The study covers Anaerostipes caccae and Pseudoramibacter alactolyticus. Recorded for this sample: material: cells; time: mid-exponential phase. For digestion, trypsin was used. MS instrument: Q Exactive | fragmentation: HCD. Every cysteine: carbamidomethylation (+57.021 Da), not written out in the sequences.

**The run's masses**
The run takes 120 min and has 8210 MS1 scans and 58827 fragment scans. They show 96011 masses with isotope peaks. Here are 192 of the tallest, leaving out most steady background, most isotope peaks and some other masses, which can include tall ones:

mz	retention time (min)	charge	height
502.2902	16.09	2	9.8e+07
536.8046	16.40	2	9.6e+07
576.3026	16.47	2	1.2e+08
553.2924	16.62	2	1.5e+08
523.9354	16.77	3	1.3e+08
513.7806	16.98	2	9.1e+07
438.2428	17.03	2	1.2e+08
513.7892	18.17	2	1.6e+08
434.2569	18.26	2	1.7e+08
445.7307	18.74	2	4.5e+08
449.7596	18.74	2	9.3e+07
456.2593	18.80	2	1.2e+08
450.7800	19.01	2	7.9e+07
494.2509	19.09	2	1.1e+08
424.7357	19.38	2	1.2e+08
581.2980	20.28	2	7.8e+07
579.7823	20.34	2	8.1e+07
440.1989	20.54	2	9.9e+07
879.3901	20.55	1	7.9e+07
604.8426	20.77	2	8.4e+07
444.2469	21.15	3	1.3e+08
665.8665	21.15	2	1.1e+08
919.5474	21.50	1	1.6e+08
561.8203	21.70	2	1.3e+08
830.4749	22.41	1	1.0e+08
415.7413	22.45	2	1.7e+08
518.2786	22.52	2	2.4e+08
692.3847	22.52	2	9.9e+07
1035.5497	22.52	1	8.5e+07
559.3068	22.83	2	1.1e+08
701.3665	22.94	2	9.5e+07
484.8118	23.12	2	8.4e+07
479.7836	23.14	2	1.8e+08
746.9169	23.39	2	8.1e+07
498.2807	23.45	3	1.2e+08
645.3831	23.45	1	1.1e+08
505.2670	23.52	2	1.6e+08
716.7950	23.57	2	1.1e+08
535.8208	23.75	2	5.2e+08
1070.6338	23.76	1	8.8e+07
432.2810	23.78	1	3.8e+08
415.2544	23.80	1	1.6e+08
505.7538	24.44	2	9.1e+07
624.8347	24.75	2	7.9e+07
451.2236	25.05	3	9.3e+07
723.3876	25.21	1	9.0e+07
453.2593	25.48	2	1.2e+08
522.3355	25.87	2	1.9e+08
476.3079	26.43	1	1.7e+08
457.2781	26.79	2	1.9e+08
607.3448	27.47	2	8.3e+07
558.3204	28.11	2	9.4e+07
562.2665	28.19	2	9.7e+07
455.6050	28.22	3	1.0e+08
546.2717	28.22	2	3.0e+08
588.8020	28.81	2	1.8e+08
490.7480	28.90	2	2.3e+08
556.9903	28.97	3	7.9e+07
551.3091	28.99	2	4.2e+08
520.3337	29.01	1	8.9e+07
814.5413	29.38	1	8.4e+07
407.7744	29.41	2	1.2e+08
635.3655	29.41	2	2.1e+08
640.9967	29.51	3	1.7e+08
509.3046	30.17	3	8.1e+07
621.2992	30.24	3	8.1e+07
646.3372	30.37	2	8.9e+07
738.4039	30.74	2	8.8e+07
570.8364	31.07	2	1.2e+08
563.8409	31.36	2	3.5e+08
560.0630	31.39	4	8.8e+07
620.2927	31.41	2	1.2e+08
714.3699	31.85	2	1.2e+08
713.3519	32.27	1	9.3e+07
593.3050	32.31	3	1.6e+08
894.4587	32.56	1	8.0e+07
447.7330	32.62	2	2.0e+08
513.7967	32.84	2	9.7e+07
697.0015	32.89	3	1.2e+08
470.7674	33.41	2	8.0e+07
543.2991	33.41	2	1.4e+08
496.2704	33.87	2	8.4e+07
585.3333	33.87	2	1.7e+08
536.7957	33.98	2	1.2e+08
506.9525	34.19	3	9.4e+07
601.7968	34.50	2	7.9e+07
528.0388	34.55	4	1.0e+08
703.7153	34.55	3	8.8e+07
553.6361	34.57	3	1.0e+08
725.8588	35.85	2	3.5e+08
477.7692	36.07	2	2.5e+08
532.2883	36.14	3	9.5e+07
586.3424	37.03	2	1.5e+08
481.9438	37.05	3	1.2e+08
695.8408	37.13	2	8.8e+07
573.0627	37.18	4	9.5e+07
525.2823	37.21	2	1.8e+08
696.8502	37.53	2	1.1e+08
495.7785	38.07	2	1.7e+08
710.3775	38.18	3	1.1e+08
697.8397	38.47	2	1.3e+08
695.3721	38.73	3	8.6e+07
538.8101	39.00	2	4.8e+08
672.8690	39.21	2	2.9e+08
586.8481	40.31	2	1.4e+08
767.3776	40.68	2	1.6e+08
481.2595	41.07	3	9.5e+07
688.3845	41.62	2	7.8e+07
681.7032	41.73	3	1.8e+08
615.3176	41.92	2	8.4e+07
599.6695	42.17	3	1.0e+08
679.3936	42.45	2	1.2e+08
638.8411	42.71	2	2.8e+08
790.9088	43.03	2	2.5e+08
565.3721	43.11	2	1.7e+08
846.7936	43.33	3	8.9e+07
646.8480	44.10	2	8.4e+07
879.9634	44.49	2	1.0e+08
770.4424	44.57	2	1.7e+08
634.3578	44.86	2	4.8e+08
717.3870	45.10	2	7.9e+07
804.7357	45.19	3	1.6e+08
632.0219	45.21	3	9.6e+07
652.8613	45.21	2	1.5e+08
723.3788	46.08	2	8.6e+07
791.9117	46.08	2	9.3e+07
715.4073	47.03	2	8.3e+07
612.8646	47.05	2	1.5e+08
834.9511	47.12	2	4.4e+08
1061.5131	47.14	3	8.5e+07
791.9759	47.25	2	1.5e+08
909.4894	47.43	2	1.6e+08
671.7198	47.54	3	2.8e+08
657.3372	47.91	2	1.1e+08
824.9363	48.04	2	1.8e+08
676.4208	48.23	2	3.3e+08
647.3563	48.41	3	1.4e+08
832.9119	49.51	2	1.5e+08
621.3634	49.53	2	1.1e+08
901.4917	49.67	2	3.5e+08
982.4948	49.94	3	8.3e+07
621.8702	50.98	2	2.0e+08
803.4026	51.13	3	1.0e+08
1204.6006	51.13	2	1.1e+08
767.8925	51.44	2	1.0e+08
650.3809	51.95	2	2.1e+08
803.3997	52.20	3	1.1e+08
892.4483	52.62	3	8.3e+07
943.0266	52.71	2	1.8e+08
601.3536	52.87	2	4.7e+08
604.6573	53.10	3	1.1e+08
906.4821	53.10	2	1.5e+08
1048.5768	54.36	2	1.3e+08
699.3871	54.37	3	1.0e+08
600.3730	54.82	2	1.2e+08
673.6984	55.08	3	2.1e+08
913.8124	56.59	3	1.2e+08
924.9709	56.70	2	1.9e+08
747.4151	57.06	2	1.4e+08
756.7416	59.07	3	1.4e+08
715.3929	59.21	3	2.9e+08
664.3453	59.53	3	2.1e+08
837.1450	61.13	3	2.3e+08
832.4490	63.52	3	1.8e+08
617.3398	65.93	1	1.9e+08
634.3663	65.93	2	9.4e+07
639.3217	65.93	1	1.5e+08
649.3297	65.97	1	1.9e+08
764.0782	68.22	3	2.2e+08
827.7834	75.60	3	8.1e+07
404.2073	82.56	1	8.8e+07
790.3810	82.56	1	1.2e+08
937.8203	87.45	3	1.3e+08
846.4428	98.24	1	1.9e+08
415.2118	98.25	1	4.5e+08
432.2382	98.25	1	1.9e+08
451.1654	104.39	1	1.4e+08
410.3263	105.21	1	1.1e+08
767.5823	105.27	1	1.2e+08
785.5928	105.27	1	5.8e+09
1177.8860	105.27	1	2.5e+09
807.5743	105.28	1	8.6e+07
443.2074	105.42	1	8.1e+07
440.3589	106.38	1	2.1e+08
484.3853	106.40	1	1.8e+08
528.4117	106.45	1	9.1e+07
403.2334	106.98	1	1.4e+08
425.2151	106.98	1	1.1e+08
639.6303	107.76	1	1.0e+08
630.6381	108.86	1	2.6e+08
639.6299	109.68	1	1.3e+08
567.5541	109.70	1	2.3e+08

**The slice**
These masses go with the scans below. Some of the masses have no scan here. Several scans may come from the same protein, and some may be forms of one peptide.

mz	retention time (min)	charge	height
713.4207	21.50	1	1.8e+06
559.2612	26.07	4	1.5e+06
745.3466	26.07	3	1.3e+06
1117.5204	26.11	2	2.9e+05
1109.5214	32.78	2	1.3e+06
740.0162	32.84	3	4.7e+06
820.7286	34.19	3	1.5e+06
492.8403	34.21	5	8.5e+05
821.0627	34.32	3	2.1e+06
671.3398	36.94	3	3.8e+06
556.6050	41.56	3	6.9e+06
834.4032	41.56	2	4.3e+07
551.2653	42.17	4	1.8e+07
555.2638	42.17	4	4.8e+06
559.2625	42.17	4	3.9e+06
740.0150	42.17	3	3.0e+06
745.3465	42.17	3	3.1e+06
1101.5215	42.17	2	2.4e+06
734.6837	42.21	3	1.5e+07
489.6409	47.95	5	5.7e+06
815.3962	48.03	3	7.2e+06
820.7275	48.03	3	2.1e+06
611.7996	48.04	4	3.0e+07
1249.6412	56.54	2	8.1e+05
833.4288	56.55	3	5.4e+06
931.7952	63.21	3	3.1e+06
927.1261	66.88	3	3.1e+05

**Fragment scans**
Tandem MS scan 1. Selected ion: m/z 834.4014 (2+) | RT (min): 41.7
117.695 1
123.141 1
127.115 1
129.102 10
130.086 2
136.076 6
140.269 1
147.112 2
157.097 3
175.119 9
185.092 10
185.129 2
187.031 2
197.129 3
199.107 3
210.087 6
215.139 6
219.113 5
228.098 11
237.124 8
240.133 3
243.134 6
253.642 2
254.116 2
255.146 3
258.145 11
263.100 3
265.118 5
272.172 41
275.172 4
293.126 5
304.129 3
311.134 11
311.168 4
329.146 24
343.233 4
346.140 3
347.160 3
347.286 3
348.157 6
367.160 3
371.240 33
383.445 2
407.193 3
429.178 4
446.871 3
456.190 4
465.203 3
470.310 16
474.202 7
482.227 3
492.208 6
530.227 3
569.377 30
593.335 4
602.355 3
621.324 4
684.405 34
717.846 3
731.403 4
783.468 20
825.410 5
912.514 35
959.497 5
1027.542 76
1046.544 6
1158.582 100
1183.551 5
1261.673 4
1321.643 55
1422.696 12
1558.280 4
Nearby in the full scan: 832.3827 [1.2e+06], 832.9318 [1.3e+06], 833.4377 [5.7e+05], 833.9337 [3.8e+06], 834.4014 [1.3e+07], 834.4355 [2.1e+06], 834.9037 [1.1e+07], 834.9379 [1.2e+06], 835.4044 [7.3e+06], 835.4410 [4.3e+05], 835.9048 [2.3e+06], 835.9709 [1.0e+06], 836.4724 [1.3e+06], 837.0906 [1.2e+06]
Possible sequences:
#1 GSTTYMDEVDVVVPR, probability 99%
Protein: Glycolate oxidase, subunit GlcD (ANACAC_01353, B0MCR1, Anaerostipes caccae)
Peaks accounted for: 1158.58 [y10] | 1027.54 [y9] | 1321.64 [y11] | 272.17 [y2] | 912.51 [y8] | 684.41 [y6] | 371.24 [y3] | 569.38 [y5] | 329.15 [b4-18] | 783.47 [y7] | 470.31 [y4] | 1422.70 [y12] | 228.10 [b3-18] | 175.12 [y1] | 237.12 [internal TY-28] | 492.21 [b5-18] | 136.08 [imm. Y] | 265.12 [internal TY] | 347.16 [b4] | 255.15 [y2-17] | 197.13 [internal VP]

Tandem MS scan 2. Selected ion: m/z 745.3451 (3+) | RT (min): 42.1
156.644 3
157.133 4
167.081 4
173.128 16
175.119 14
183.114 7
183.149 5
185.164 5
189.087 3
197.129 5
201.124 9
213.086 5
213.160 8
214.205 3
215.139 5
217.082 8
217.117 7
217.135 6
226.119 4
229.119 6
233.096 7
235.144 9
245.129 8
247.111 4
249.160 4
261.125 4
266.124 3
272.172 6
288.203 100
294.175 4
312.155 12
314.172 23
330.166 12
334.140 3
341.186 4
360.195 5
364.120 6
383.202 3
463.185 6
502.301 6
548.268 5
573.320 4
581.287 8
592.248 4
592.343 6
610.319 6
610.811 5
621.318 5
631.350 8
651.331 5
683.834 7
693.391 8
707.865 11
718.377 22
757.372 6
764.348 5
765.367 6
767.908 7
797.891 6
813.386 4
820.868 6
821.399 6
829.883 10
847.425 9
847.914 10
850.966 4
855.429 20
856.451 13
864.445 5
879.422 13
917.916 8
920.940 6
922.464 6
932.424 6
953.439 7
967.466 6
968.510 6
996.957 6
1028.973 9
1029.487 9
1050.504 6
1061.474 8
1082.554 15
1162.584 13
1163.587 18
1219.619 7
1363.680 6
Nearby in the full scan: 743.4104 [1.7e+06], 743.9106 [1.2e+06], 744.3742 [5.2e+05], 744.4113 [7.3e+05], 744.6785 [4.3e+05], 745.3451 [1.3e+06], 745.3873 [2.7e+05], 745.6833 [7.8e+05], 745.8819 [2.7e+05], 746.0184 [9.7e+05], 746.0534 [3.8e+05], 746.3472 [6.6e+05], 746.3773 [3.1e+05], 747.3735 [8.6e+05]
Possible sequences:
#1 ISEM[Oxidation]VEYM[Oxidation]HNLHSEVDIR, probability 99%
Protein: Glycolate oxidase, subunit GlcD (ANACAC_01353, B0MCR1, Anaerostipes caccae)
Peaks accounted for: 288.20 [y2] | 718.38 [y6] | 855.43 [y7] | 173.13 [a2] | 1082.55 [y9] | 175.12 [y1] | 879.42 [y14^2] | 330.17 [b3] | 312.16 [b3-18] | 829.88 [y13^2] | 201.12 [b2] | 217.08 [internal SE] | 631.35 [y5] | 1219.62 [y10] | 183.11 [b2-18] | 683.83 [y11^2] | 229.12 [internal VE] | 820.87 [y13-18^2] | 502.30 [y4] | 610.32 [y10^2] | 968.51 [y8] | 364.12 [internal SEM[Oxidation]] | 797.89 [y13-64^2] | 765.37 [y12^2] | 463.19 [internal SEM[Oxidation]V] | 247.11 [internal M[Oxidation]V] | 189.09 [internal SE-28]

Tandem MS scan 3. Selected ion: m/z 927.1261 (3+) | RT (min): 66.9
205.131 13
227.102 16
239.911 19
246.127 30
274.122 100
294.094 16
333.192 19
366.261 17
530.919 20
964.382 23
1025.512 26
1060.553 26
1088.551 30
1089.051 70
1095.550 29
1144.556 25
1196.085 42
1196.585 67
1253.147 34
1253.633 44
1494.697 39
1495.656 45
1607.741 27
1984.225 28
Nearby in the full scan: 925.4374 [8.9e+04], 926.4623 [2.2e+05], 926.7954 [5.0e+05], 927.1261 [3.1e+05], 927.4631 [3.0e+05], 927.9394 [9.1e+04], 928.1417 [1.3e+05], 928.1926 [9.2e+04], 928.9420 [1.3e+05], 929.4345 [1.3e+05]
Possible sequences:
#1 LCLSQGALDVLISDTEERDESIWK isolated at M+2, probability 50%
#2 LCLSQ[Deamidated]GALDVLISDTEERDESIWK isolated at M+1, probability 40%
A deamidated peptide is hard to tell from a heavier isotope of the unmodified one.
Protein: Glycolate oxidase, subunit GlcD (ANACAC_01353, B0MCR1, Anaerostipes caccae)
Peaks accounted for, assuming the first: 274.12 [b2] | 1089.05 [y19^2 M+1] | 1196.59 [y21^2 M+1] | 1196.09 [y21^2] | 1494.70 [y12] | 246.13 [a2] | 1088.55 [y19^2] | 1607.74 [y13] | 333.19 [y2]

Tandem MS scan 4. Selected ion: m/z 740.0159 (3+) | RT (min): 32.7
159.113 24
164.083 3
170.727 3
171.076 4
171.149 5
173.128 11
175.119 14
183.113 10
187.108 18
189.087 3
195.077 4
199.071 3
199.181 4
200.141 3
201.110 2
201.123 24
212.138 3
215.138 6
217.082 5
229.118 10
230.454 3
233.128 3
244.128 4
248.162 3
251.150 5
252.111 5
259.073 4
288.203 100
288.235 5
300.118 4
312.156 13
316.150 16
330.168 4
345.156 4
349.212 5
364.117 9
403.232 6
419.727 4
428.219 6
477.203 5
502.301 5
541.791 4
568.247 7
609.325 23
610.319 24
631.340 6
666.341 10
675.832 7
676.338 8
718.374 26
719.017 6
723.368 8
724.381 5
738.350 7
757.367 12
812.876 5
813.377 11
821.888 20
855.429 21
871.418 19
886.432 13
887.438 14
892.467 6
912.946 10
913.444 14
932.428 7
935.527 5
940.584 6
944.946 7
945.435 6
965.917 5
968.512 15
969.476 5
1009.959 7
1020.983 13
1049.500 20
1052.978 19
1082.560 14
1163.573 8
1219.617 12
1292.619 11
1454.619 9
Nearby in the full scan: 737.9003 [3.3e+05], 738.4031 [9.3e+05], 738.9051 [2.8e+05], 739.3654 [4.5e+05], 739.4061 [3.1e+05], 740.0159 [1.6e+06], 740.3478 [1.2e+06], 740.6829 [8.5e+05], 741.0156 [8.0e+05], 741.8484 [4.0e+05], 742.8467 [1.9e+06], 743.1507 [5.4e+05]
Compared with scan 2, the neutral mass is about 15.99 Da lighter. The peaks in common include scan 2's y4, y5, y6, y7, y8, y9, y10 and y10^2. Shifted by that mass, divided by the ion's charge: that scan's y11^2 to 675.83, y12^2 to 757.37, y13^2 to 821.89, y14^2 to 871.42.
Possible sequences:
#1 ISEM[Oxidation]VEYMHNLHSEVDIR, probability 99%
Protein: Glycolate oxidase, subunit GlcD (ANACAC_01353, B0MCR1, Anaerostipes caccae)
Peaks accounted for: 288.20 [y2] | 718.37 [y6] | 201.12 [b2] | 610.32 [y10^2] | 855.43 [y7] | 821.89 [y13^2] | 1052.98 [y17^2] | 871.42 [y14^2] | 316.15 [internal SEV] | 968.51 [y8] | 1082.56 [y9] | 175.12 [y1] | 312.16 [b3-18] | 1020.98 [y17-64^2] | 1219.62 [y10] | 757.37 [y12^2] | 173.13 [a2] | 813.38 [y13-17^2] | 183.11 [b2-18] | 229.12 [internal VE] | 364.12 [internal SEM[Oxidation]] | 676.34 [y11^2 M+1] | 944.95 [y15^2] | 675.83 [y11^2] | 403.23 [y3] | 631.34 [y5] | 428.22 [y7^2] | 217.08 [internal SE] | 812.88 [y13-18^2] | 251.15 [internal LH] | 965.92 [b16^2] | 477.20 [b4] | 502.30 [y4] | 252.11 [internal HN] | 541.79 [y9^2] | 330.17 [b3] | 189.09 [internal SE-28] | 199.07 [internal SE-18]

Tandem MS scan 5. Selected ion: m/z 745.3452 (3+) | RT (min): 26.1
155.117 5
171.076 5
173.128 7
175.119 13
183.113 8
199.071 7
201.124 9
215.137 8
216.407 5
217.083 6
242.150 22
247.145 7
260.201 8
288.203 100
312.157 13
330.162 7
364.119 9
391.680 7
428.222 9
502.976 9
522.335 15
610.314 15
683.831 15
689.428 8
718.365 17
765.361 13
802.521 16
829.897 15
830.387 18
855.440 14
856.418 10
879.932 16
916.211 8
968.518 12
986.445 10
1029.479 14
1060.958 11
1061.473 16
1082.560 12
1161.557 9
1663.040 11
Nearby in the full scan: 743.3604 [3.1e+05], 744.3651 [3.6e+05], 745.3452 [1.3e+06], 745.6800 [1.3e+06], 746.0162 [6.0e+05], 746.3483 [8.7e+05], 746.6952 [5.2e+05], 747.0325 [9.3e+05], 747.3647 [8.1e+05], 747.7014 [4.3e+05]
Same precursor as scan 2, but 16 min earlier. Recurring here: scan 2's y6, y7, y8, y9, y10^2, y11^2, y12^2 and y13^2.
Possible sequences:
#1 ISEM[Oxidation]VEYM[Oxidation]HNLHSEVDIR, probability 99%
Protein: Glycolate oxidase, subunit GlcD (ANACAC_01353, B0MCR1, Anaerostipes caccae)
Peaks accounted for: 288.20 [y2] | 718.37 [y6] | 683.83 [y11^2] | 610.31 [y10^2] | 829.90 [y13^2] | 855.44 [y7] | 312.16 [b3-18] | 175.12 [y1] | 765.36 [y12^2] | 1082.56 [y9] | 968.52 [y8] | 1060.96 [y17^2] | 201.12 [b2] | 428.22 [y7^2] | 364.12 [internal SEM[Oxidation]] | 183.11 [b2-18] | 330.16 [b3] | 173.13 [a2] | 199.07 [internal SE-18] | 217.08 [internal SE]

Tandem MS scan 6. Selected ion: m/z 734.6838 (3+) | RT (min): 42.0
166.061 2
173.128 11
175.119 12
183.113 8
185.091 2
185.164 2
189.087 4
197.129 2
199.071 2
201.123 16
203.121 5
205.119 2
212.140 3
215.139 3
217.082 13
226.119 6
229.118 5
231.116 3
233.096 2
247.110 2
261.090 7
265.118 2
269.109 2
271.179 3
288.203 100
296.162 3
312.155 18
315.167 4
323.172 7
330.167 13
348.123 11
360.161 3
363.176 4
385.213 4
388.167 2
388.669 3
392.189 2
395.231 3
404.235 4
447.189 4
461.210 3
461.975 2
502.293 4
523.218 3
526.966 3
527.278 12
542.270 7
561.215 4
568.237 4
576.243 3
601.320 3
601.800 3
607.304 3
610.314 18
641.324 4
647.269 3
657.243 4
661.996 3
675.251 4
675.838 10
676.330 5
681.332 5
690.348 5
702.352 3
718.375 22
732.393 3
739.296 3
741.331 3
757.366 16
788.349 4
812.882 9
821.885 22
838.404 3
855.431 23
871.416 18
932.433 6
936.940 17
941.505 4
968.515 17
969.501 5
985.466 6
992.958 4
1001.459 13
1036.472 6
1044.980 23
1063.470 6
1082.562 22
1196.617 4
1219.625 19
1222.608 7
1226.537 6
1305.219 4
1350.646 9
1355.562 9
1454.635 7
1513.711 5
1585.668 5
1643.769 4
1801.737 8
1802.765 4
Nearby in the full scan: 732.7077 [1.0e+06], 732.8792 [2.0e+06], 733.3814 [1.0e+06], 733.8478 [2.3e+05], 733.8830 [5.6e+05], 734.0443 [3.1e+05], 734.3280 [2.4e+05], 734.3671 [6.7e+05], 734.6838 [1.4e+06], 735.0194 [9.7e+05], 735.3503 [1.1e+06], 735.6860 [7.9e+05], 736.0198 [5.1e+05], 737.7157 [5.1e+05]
Against scan 4, this peptide measures about 16.00 Da lighter. The peaks in common include that scan's y8, y9, y10, y10^2, y11^2, y12^2, y13^2 and y14^2. Moved by the same mass, divided by the ion's charge: that scan's b4 to 461.21, y15^2 to 936.94, y17^2 to 1044.98.
Possible sequences:
#1 ISEMVEYMHNLHSEVDIR, probability 99%
Protein: Glycolate oxidase, subunit GlcD (ANACAC_01353, B0MCR1, Anaerostipes caccae)
Peaks accounted for: 288.20 [y2] | 1044.98 [y17^2] | 855.43 [y7] | 1082.56 [y9] | 718.38 [y6] | 821.89 [y13^2] | 1219.63 [y10] | 871.42 [y14^2] | 610.31 [y10^2] | 312.16 [b3-18] | 936.94 [y15^2] | 968.52 [y8] | 201.12 [b2] | 757.37 [y12^2] | 1001.46 [y16^2] | 217.08 [internal SE] | 330.17 [b3] | 175.12 [y1] | 348.12 [internal SEM] | 173.13 [a2] | 675.84 [y11^2] | 812.88 [y13-18^2] | 1350.65 [y11] | 183.11 [b2-18] | 542.27 [b5-18] | 261.09 [internal EM] | 1036.47 [y17-17^2] | 229.12 [internal VE] | 203.12 [internal MV-28] | 1513.71 [y12] | 992.96 [y16-17^2] | 447.19 [internal SEMV] | 385.21 [y3-18] | 561.22 [internal EYMH] | 502.29 [y4] | 189.09 [internal SE-28] | 231.12 [internal MV] | 838.40 [y7-17] | 523.22 [internal MVEY] | 360.16 [internal EMV] | 461.21 [b4] | 601.80 [y10-17^2] | 271.18 [y2-17] | 269.11 [internal MH] | 233.10 [internal EM-28] | 199.07 [internal SE-18]

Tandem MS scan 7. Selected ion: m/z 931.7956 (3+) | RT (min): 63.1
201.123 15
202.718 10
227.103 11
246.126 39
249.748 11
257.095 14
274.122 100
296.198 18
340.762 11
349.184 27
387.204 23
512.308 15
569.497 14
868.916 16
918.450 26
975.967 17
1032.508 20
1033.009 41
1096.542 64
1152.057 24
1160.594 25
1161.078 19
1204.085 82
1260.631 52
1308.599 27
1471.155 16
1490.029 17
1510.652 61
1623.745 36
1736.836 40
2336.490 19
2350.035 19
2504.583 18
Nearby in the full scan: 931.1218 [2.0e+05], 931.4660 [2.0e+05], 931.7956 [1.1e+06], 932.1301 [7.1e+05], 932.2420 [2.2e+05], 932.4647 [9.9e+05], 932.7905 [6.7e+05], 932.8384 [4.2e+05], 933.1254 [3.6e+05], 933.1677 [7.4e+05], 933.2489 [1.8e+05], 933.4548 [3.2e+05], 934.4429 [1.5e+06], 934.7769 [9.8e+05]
Possible sequences:
#1 LCLSQGALDVLISDTEERDESIW[Oxidation]K, probability 40%
Protein: Glycolate oxidase, subunit GlcD (ANACAC_01353, B0MCR1, Anaerostipes caccae), if the peptide is right
Peaks accounted for: 274.12 [b2] | 1204.09 [y21^2] | 1096.54 [y19^2] | 1510.65 [y12] | 1260.63 [y22^2] | 1033.01 [y17^2 M+1] | 1736.84 [y14] | 246.13 [a2] | 1623.75 [y13] | 349.18 [y2] | 1308.60 [y10] | 918.45 [y15^2] | 1152.06 [y20-17^2] | 387.20 [b3] | 1032.51 [y17^2] | 975.97 [y16^2] | 868.92 [y14^2] | 201.12 [internal LS]

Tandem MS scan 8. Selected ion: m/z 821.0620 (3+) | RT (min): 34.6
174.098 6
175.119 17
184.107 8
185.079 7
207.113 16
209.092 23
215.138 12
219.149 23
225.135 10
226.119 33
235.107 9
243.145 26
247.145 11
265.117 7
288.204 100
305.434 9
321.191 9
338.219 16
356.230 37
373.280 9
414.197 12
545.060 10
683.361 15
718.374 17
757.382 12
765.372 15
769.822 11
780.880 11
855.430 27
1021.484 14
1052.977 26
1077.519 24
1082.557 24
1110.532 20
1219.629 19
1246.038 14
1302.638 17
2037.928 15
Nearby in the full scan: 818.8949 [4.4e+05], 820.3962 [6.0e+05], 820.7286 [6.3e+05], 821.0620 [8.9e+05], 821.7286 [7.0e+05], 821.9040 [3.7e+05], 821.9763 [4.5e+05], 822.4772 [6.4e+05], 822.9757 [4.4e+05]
Possible sequences:
#1 NKISEMVEYM[Oxidation]HNLHSEVDIR isolated at M+1, probability 50%
#2 NKISEM[Oxidation]VEYMHNLHSEVDIR isolated at M+1, probability 40%
The peaks do not settle the modification site.
Protein: Glycolate oxidase, subunit GlcD (ANACAC_01353, B0MCR1, Anaerostipes caccae)
Peaks accounted for, assuming the first: 288.20 [y2] | 356.23 [b3] | 226.12 [b2-17] | 855.43 [y7] | 1052.98 [y17^2] | 243.15 [b2] | 1082.56 [y9] | 1219.63 [y10] | 718.37 [y6] | 175.12 [y1] | 338.22 [b3-18] | 225.14 [b2-18]

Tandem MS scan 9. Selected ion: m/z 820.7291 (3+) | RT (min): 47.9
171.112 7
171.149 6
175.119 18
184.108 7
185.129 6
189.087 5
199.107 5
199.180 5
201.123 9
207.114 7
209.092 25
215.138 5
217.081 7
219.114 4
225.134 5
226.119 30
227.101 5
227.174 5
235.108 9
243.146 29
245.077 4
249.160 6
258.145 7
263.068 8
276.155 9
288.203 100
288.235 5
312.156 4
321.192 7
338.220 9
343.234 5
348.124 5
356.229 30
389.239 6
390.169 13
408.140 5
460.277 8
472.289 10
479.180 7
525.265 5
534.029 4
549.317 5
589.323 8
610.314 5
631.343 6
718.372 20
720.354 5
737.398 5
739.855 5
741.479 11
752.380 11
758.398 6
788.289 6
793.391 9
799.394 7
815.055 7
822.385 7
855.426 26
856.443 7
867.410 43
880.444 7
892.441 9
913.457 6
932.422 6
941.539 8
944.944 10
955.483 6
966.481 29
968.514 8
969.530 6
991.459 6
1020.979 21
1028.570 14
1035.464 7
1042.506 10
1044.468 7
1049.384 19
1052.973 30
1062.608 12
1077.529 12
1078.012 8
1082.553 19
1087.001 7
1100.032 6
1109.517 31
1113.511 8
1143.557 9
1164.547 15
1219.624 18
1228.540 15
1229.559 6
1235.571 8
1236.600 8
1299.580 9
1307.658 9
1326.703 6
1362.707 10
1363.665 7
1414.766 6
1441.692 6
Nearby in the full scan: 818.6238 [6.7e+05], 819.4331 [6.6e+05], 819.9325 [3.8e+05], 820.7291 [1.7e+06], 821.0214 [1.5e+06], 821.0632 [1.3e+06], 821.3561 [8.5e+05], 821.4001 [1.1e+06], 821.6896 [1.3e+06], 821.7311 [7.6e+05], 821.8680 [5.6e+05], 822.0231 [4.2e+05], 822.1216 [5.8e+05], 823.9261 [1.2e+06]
Against scan 5, this peptide measures about 226.15 Da heavier. Shared peaks include scan 5's y1, y2, y6, y7, y8, y9 and y10^2.
Possible sequences:
#1 NKISEM[Oxidation]VEYMHNLHSEVDIR, probability 55%
#2 NKISEMVEYM[Oxidation]HNLHSEVDIR, probability 45%
The peaks do not settle the modification site.
Protein: Glycolate oxidase, subunit GlcD (ANACAC_01353, B0MCR1, Anaerostipes caccae)
Peaks accounted for, assuming the first: 288.20 [y2] | 1109.52 [y18^2] | 356.23 [b3] | 226.12 [b2-17] | 1052.97 [y17^2] | 243.15 [b2] | 855.43 [y7] | 1020.98 [y17-64^2] | 718.37 [y6] | 1082.55 [y9] | 1219.62 [y10] | 175.12 [y1] | 1164.55 [y19-18^2] | 944.94 [y15^2] | 338.22 [b3-18] | 201.12 [internal IS] | 968.51 [y8] | 217.08 [internal SE] | 1087.00 [b18^2] | 1044.47 [y17-17^2] | 815.06 [prec-17^3] | 799.39 [prec-64^3] | 631.34 [y5] | 610.31 [y10^2] | 189.09 [internal SE-28] | 225.13 [b2-18]
Probably co-isolated: IEM[Oxidation]WDNEDLADM[Oxidation]VDYEALEK (3+), giving 276.16 [y2] | 389.24 [y3] | 390.17 [b3] | 460.28 [y4] | 589.32 [y5] | 752.38 [y6] | 867.41 [y7] | 966.48 [y8] | 1049.38 [b8] | 1113.51 [y9] | 1228.54 [y10] | 1299.58 [y11]

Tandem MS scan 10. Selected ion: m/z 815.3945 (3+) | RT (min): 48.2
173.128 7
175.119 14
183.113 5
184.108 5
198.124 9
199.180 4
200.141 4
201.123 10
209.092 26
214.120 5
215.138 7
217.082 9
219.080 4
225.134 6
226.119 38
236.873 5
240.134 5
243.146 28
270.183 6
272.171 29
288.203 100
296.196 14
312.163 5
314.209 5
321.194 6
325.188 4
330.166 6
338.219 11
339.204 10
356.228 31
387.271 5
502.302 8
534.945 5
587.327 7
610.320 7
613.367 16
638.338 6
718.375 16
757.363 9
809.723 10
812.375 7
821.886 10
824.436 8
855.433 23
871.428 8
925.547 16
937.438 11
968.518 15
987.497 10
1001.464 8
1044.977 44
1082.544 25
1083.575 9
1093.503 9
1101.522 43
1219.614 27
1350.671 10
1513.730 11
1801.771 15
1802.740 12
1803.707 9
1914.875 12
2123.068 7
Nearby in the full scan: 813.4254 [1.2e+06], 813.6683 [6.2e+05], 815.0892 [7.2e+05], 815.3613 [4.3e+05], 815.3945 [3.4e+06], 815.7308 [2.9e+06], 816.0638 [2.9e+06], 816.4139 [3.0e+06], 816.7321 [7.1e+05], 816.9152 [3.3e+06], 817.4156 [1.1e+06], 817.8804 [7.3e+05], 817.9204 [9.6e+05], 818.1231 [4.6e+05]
Relative to scan 6, this peptide measures about 242.13 Da heavier. The peaks in common include that scan's y10^2, y11, y12, y12^2, y13^2, y14^2, y16^2 and y17^2.
Possible sequences:
#1 NKISEMVEYMHNLHSEVDIR, probability 99%
Protein: Glycolate oxidase, subunit GlcD (ANACAC_01353, B0MCR1, Anaerostipes caccae)
Peaks accounted for: 288.20 [y2] | 1044.98 [y17^2] | 1101.52 [y18^2] | 226.12 [b2-17] | 356.23 [b3] | 243.15 [b2] | 1219.61 [y10] | 855.43 [y7] | 718.38 [y6] | 968.52 [y8] | 175.12 [y1] | 1513.73 [y12] | 338.22 [b3-18] | 339.20 [b3-17] | 201.12 [internal IS] | 809.72 [prec-17^3] | 1350.67 [y11] | 821.89 [y13^2] | 757.36 [y12^2] | 217.08 [internal SE] | 502.30 [y4] | 871.43 [y14^2] | 1001.46 [y16^2] | 173.13 [internal IS-28] | 610.32 [y10^2] | 225.13 [b2-18] | 330.17 [internal ISE] | 183.11 [internal IS-18]

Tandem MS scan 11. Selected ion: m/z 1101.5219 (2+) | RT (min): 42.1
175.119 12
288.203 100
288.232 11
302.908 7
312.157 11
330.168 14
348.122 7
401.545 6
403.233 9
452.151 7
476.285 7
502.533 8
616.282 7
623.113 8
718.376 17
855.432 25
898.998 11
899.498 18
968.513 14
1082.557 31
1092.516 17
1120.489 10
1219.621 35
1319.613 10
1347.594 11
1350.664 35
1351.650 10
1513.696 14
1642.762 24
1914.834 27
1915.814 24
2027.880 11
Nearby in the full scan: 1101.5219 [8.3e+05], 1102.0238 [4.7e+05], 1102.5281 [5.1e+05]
Same neutral mass as scan 6, in a different charge state and at about the same time. The peaks in common include scan 6's y2, y6, y7, y8, y9, y10, y11 and y12.
Possible sequences:
#1 ISEMVEYMHNLHSEVDIR, probability 99%
Protein: Glycolate oxidase, subunit GlcD (ANACAC_01353, B0MCR1, Anaerostipes caccae)
Peaks accounted for: 288.20 [y2] | 1350.66 [y11] | 1219.62 [y10] | 1082.56 [y9] | 1914.83 [b16] | 855.43 [y7] | 1642.76 [y13] | 718.38 [y6] | 1092.52 [prec-18^2] | 1513.70 [y12] | 330.17 [b3] | 968.51 [y8] | 175.12 [y1] | 2027.88 [b17] | 312.16 [b3-18] | 1347.59 [b11] | 1120.49 [b9] | 1319.61 [a11] | 403.23 [y3] | 348.12 [internal SEM]

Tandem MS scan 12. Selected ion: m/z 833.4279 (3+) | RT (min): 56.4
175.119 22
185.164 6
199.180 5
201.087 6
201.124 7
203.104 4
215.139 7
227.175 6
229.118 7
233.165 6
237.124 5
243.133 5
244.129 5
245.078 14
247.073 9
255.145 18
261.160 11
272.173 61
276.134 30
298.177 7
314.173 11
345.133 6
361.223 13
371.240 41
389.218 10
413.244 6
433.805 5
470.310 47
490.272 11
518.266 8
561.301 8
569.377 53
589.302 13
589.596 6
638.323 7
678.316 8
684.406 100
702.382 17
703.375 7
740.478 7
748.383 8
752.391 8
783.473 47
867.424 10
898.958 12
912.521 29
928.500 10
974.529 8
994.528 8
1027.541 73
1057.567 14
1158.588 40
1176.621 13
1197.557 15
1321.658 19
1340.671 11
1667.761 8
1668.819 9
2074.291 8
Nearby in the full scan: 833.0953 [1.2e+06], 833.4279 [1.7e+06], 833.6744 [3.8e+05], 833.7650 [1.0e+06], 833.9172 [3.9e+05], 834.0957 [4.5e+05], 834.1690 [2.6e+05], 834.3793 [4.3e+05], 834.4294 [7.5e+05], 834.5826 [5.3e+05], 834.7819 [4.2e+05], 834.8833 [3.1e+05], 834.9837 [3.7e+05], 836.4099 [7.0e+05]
Possible sequences:
#1 GAFLEAIKGSTTYMDEVDVVVPR isolated at M+1, probability 99%
Protein: Glycolate oxidase, subunit GlcD (ANACAC_01353, B0MCR1, Anaerostipes caccae)
Peaks accounted for: 684.41 [y6] | 1027.54 [y9] | 272.17 [y2] | 569.38 [y5] | 783.47 [y7] | 470.31 [y4] | 371.24 [y3] | 1158.59 [y10] | 276.13 [b3] | 912.52 [y8] | 175.12 [y1] | 1321.66 [y11] | 255.15 [y2-17] | 702.38 [b7] | 1057.57 [b11-18] | 245.08 [internal DE] | 361.22 [a4] | 589.30 [b6] | 1176.62 [b12] | 314.17 [internal LEA] | 261.16 [internal FL] | 389.22 [b4] | 247.07 [internal MD] | 974.53 [b10] | 561.30 [a6] | 518.27 [b5] | 215.14 [internal LE-28] | 229.12 [internal EV] | 201.12 [internal EV-28] | 201.09 [internal EA] | 233.17 [internal FL-28] | 243.13 [internal LE] | 203.10 [internal TT]

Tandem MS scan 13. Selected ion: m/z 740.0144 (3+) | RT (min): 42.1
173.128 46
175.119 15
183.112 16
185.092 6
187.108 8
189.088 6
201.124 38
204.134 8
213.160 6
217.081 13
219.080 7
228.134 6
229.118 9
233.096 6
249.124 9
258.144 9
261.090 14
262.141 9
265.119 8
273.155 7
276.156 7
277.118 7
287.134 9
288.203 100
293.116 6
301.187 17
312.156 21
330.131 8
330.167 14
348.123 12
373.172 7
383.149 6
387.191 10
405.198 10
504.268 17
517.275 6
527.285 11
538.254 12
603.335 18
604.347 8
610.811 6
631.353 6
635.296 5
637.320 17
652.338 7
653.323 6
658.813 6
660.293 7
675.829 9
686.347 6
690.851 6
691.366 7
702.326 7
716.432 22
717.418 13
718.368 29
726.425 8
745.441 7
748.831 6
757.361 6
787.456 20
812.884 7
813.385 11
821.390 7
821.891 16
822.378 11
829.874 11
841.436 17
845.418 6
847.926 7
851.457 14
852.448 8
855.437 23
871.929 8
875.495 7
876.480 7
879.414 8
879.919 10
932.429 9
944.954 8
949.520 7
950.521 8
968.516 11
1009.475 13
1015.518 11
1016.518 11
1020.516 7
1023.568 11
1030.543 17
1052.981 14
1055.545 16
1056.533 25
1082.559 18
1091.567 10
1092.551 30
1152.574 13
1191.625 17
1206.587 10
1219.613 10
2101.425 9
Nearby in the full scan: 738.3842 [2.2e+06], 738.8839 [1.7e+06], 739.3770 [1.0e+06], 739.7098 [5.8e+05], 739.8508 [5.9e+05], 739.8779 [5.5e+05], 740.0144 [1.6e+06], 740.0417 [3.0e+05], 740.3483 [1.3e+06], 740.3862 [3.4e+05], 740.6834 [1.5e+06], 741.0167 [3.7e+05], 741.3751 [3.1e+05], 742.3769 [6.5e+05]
The same precursor as scan 4, but 9 min later. The peaks in common include that scan's y8, y9, y10, y11^2, y12^2, y13^2, y15^2 and y17^2.
Possible sequences:
#1 ISEM[Oxidation]VEYMHNLHSEVDIR, probability 85%
#2 ISEMVEYM[Oxidation]HNLHSEVDIR, probability 15%
The peaks do not settle the modification site.
Protein: Glycolate oxidase, subunit GlcD (ANACAC_01353, B0MCR1, Anaerostipes caccae)
Peaks accounted for, assuming the first: 288.20 [y2] | 173.13 [a2] | 201.12 [b2] | 718.37 [y6] | 855.44 [y7] | 312.16 [b3-18] | 1082.56 [y9] | 821.89 [y13^2] | 183.11 [b2-18] | 175.12 [y1] | 330.17 [b3] | 1052.98 [y17^2] | 1009.48 [y16^2] | 968.52 [y8] | 813.39 [y13-17^2] | 1219.61 [y10] | 675.83 [y11^2] | 950.52 [y8-18] | 944.95 [y15^2] | 812.88 [y13-18^2] | 757.36 [y12^2] | 631.35 [y5] | 383.15 [internal MHN]
Probably co-isolated: KAINEGLDVDMDQAIVVEEK (3+), giving 276.16 [y2] | 405.20 [y3] | 504.27 [y4] | 603.34 [y5] | 787.46 [y7] | 841.44 [b8] | 1030.54 [y9] | 1055.55 [b10]

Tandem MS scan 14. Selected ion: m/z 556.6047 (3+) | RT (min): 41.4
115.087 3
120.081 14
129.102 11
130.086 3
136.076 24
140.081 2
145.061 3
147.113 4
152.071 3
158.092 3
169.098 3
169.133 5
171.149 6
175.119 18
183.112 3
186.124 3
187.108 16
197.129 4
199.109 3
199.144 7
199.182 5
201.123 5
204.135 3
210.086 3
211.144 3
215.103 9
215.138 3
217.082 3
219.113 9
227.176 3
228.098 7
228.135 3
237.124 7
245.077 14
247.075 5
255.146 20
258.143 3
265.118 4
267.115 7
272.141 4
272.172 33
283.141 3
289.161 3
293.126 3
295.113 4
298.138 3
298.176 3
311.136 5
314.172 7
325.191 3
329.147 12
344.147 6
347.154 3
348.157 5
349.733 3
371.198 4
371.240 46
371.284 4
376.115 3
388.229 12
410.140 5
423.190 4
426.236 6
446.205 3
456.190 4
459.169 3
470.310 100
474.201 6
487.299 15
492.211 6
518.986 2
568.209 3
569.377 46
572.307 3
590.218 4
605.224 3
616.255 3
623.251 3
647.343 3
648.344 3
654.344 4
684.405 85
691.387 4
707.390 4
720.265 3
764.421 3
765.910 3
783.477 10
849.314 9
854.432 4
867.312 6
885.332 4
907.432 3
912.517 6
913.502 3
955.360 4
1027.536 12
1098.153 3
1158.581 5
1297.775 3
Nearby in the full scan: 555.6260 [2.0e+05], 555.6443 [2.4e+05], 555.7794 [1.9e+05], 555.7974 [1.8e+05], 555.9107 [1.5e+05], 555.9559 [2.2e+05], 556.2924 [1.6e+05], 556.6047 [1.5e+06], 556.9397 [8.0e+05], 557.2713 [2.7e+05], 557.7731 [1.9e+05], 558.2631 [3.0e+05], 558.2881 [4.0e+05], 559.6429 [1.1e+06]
The same neutral mass as scan 1, in a different charge state and at about the same time. The peaks in common include scan 1's y3, y4, y5, y6, y7, y8, y9 and y10.
Possible sequences:
#1 GSTTYMDEVDVVVPR, probability 99%
Protein: Glycolate oxidase, subunit GlcD (ANACAC_01353, B0MCR1, Anaerostipes caccae)
Peaks accounted for: 470.31 [y4] | 684.41 [y6] | 371.24 [y3] | 569.38 [y5] | 272.17 [y2] | 136.08 [imm. Y] | 255.15 [y2-17] | 175.12 [y1] | 187.11 [internal VD-28] | 245.08 [internal DE] | 1027.54 [y9] | 329.15 [b4-18] | 783.48 [y7] | 215.10 [internal VD] | 314.17 [internal VDV] | 199.14 [internal VV] | 228.10 [b3-18] | 267.12 [internal YM-28] | 237.12 [internal TY-28] | 171.15 [internal VV-28] | 344.15 [internal DEV] | 492.21 [b5-18] | 867.31 [b8-18] | 912.52 [y8] | 169.13 [internal VP-28] | 1158.58 [y10] | 410.14 [internal YMD] | 247.08 [internal MD] | 265.12 [internal TY] | 295.11 [internal YM] | 197.13 [internal VP] | 885.33 [b8] | 217.08 [internal DE-28] | 145.06 [b2] | 376.12 [internal MDE] | 347.15 [b4] | 158.09 [y1-17] | 623.25 [b6-18] | 459.17 [internal DEVD] | 186.12 [y3^2]

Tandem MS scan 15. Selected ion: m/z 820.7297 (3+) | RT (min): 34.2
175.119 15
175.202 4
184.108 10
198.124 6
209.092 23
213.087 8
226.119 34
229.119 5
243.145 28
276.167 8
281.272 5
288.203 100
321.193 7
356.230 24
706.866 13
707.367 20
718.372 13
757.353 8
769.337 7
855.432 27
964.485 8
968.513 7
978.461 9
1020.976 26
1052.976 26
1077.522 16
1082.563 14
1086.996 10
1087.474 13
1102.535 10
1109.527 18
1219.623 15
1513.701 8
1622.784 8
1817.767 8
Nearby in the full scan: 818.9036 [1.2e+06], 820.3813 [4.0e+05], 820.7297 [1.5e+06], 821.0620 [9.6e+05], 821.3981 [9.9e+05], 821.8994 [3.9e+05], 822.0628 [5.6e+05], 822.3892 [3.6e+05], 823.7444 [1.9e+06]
Compared with scan 10, the neutral mass is about 16.01 Da heavier. Recurring here: that scan's y1, y2, y6, y7, y8, y10, y12 and y12^2. Shifted by that mass, divided by the ion's charge: that scan's y17^2 to 1052.98, y18^2 to 1109.53.
Possible sequences:
#1 NKISEM[Oxidation]VEYMHNLHSEVDIR, probability 95%
#2 NKISEMVEYM[Oxidation]HNLHSEVDIR, probability 5%
The peaks do not settle the modification site.
Protein: Glycolate oxidase, subunit GlcD (ANACAC_01353, B0MCR1, Anaerostipes caccae)
Peaks accounted for, assuming the first: 288.20 [y2] | 226.12 [b2-17] | 243.15 [b2] | 855.43 [y7] | 1052.98 [y17^2] | 1020.98 [b17-17^2] | 356.23 [b3] | 1109.53 [y18^2] | 1077.52 [y18-64^2] | 175.12 [y1] | 1219.62 [y10] | 1082.56 [y9] | 718.37 [y6] | 1087.00 [b18^2] | 757.35 [y12^2] | 1513.70 [y12] | 968.51 [y8] | 229.12 [internal VE]

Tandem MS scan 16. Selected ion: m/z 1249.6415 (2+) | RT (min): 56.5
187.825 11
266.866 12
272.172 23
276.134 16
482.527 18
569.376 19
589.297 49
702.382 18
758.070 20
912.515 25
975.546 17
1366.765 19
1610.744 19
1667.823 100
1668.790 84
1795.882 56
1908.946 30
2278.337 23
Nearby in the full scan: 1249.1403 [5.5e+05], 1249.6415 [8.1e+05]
Possible sequences:
#1 GAFLEAIKGSTTYMDEVDVVVPR isolated at M+1, probability 90%
Protein: Glycolate oxidase, subunit GlcD (ANACAC_01353, B0MCR1, Anaerostipes caccae)
Peaks accounted for: 1795.88 [y16] | 589.30 [b6] | 1908.95 [y17] | 912.52 [y8] | 272.17 [y2] | 569.38 [y5] | 702.38 [b7] | 276.13 [b3]

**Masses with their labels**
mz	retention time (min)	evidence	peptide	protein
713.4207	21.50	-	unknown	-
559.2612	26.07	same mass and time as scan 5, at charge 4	ISEM[Oxidation]VEYM[Oxidation]HNLHSEVDIR	Glycolate oxidase, subunit GlcD (B0MCR1)
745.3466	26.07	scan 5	ISEM[Oxidation]VEYM[Oxidation]HNLHSEVDIR	Glycolate oxidase, subunit GlcD (B0MCR1)
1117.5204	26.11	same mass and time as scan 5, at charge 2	ISEM[Oxidation]VEYM[Oxidation]HNLHSEVDIR	Glycolate oxidase, subunit GlcD (B0MCR1)
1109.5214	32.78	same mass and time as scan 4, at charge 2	ISEM[Oxidation]VEYMHNLHSEVDIR	Glycolate oxidase, subunit GlcD (B0MCR1)
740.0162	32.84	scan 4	ISEM[Oxidation]VEYMHNLHSEVDIR	Glycolate oxidase, subunit GlcD (B0MCR1)
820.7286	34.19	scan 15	NKISEM[Oxidation]VEYMHNLHSEVDIR (site uncertain)	Glycolate oxidase, subunit GlcD (B0MCR1)
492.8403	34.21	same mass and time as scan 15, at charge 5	NKISEM[Oxidation]VEYMHNLHSEVDIR (site uncertain)	Glycolate oxidase, subunit GlcD (B0MCR1)
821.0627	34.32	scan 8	NKISEMVEYM[Oxidation]HNLHSEVDIR isolated at M+1 (site uncertain)	Glycolate oxidase, subunit GlcD (B0MCR1)
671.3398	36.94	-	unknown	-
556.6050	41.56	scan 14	GSTTYMDEVDVVVPR	Glycolate oxidase, subunit GlcD (B0MCR1)
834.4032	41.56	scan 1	GSTTYMDEVDVVVPR	Glycolate oxidase, subunit GlcD (B0MCR1)
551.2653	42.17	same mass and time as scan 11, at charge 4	ISEMVEYMHNLHSEVDIR	Glycolate oxidase, subunit GlcD (B0MCR1)
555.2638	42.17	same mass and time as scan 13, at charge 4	ISEM[Oxidation]VEYMHNLHSEVDIR (site uncertain)	Glycolate oxidase, subunit GlcD (B0MCR1)
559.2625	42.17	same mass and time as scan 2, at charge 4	ISEM[Oxidation]VEYM[Oxidation]HNLHSEVDIR	Glycolate oxidase, subunit GlcD (B0MCR1)
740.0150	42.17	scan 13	ISEM[Oxidation]VEYMHNLHSEVDIR (site uncertain)	Glycolate oxidase, subunit GlcD (B0MCR1)
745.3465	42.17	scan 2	ISEM[Oxidation]VEYM[Oxidation]HNLHSEVDIR	Glycolate oxidase, subunit GlcD (B0MCR1)
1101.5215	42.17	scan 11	ISEMVEYMHNLHSEVDIR	Glycolate oxidase, subunit GlcD (B0MCR1)
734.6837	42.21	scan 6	ISEMVEYMHNLHSEVDIR	Glycolate oxidase, subunit GlcD (B0MCR1)
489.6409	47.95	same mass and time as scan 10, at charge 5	NKISEMVEYMHNLHSEVDIR	Glycolate oxidase, subunit GlcD (B0MCR1)
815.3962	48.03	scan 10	NKISEMVEYMHNLHSEVDIR	Glycolate oxidase, subunit GlcD (B0MCR1)
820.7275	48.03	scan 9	NKISEM[Oxidation]VEYMHNLHSEVDIR (site uncertain)	Glycolate oxidase, subunit GlcD (B0MCR1)
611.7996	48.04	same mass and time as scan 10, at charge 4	NKISEMVEYMHNLHSEVDIR	Glycolate oxidase, subunit GlcD (B0MCR1)
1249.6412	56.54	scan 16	GAFLEAIKGSTTYMDEVDVVVPR isolated at M+1	Glycolate oxidase, subunit GlcD (B0MCR1)
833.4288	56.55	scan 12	GAFLEAIKGSTTYMDEVDVVVPR isolated at M+1	Glycolate oxidase, subunit GlcD (B0MCR1)
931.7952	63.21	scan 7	LCLSQGALDVLISDTEERDESIW[Oxidation]K (only a guess)	Glycolate oxidase, subunit GlcD (B0MCR1), if the peptide is right
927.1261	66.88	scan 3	LCLSQGALDVLISDTEERDESIWK isolated at M+2 (uncertain)	Glycolate oxidase, subunit GlcD (B0MCR1)

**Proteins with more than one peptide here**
- Scans 1, 2, 3, 4, 5, 6, 8, 9, 10, 11, 12, 13, 14, 15 and 16: 5 peptides of Glycolate oxidase, subunit GlcD (ANACAC_01353, B0MCR1, Anaerostipes caccae). These scans cover residues 304-327 and 330-372 of its 467 residues. Scan 7 may belong here too.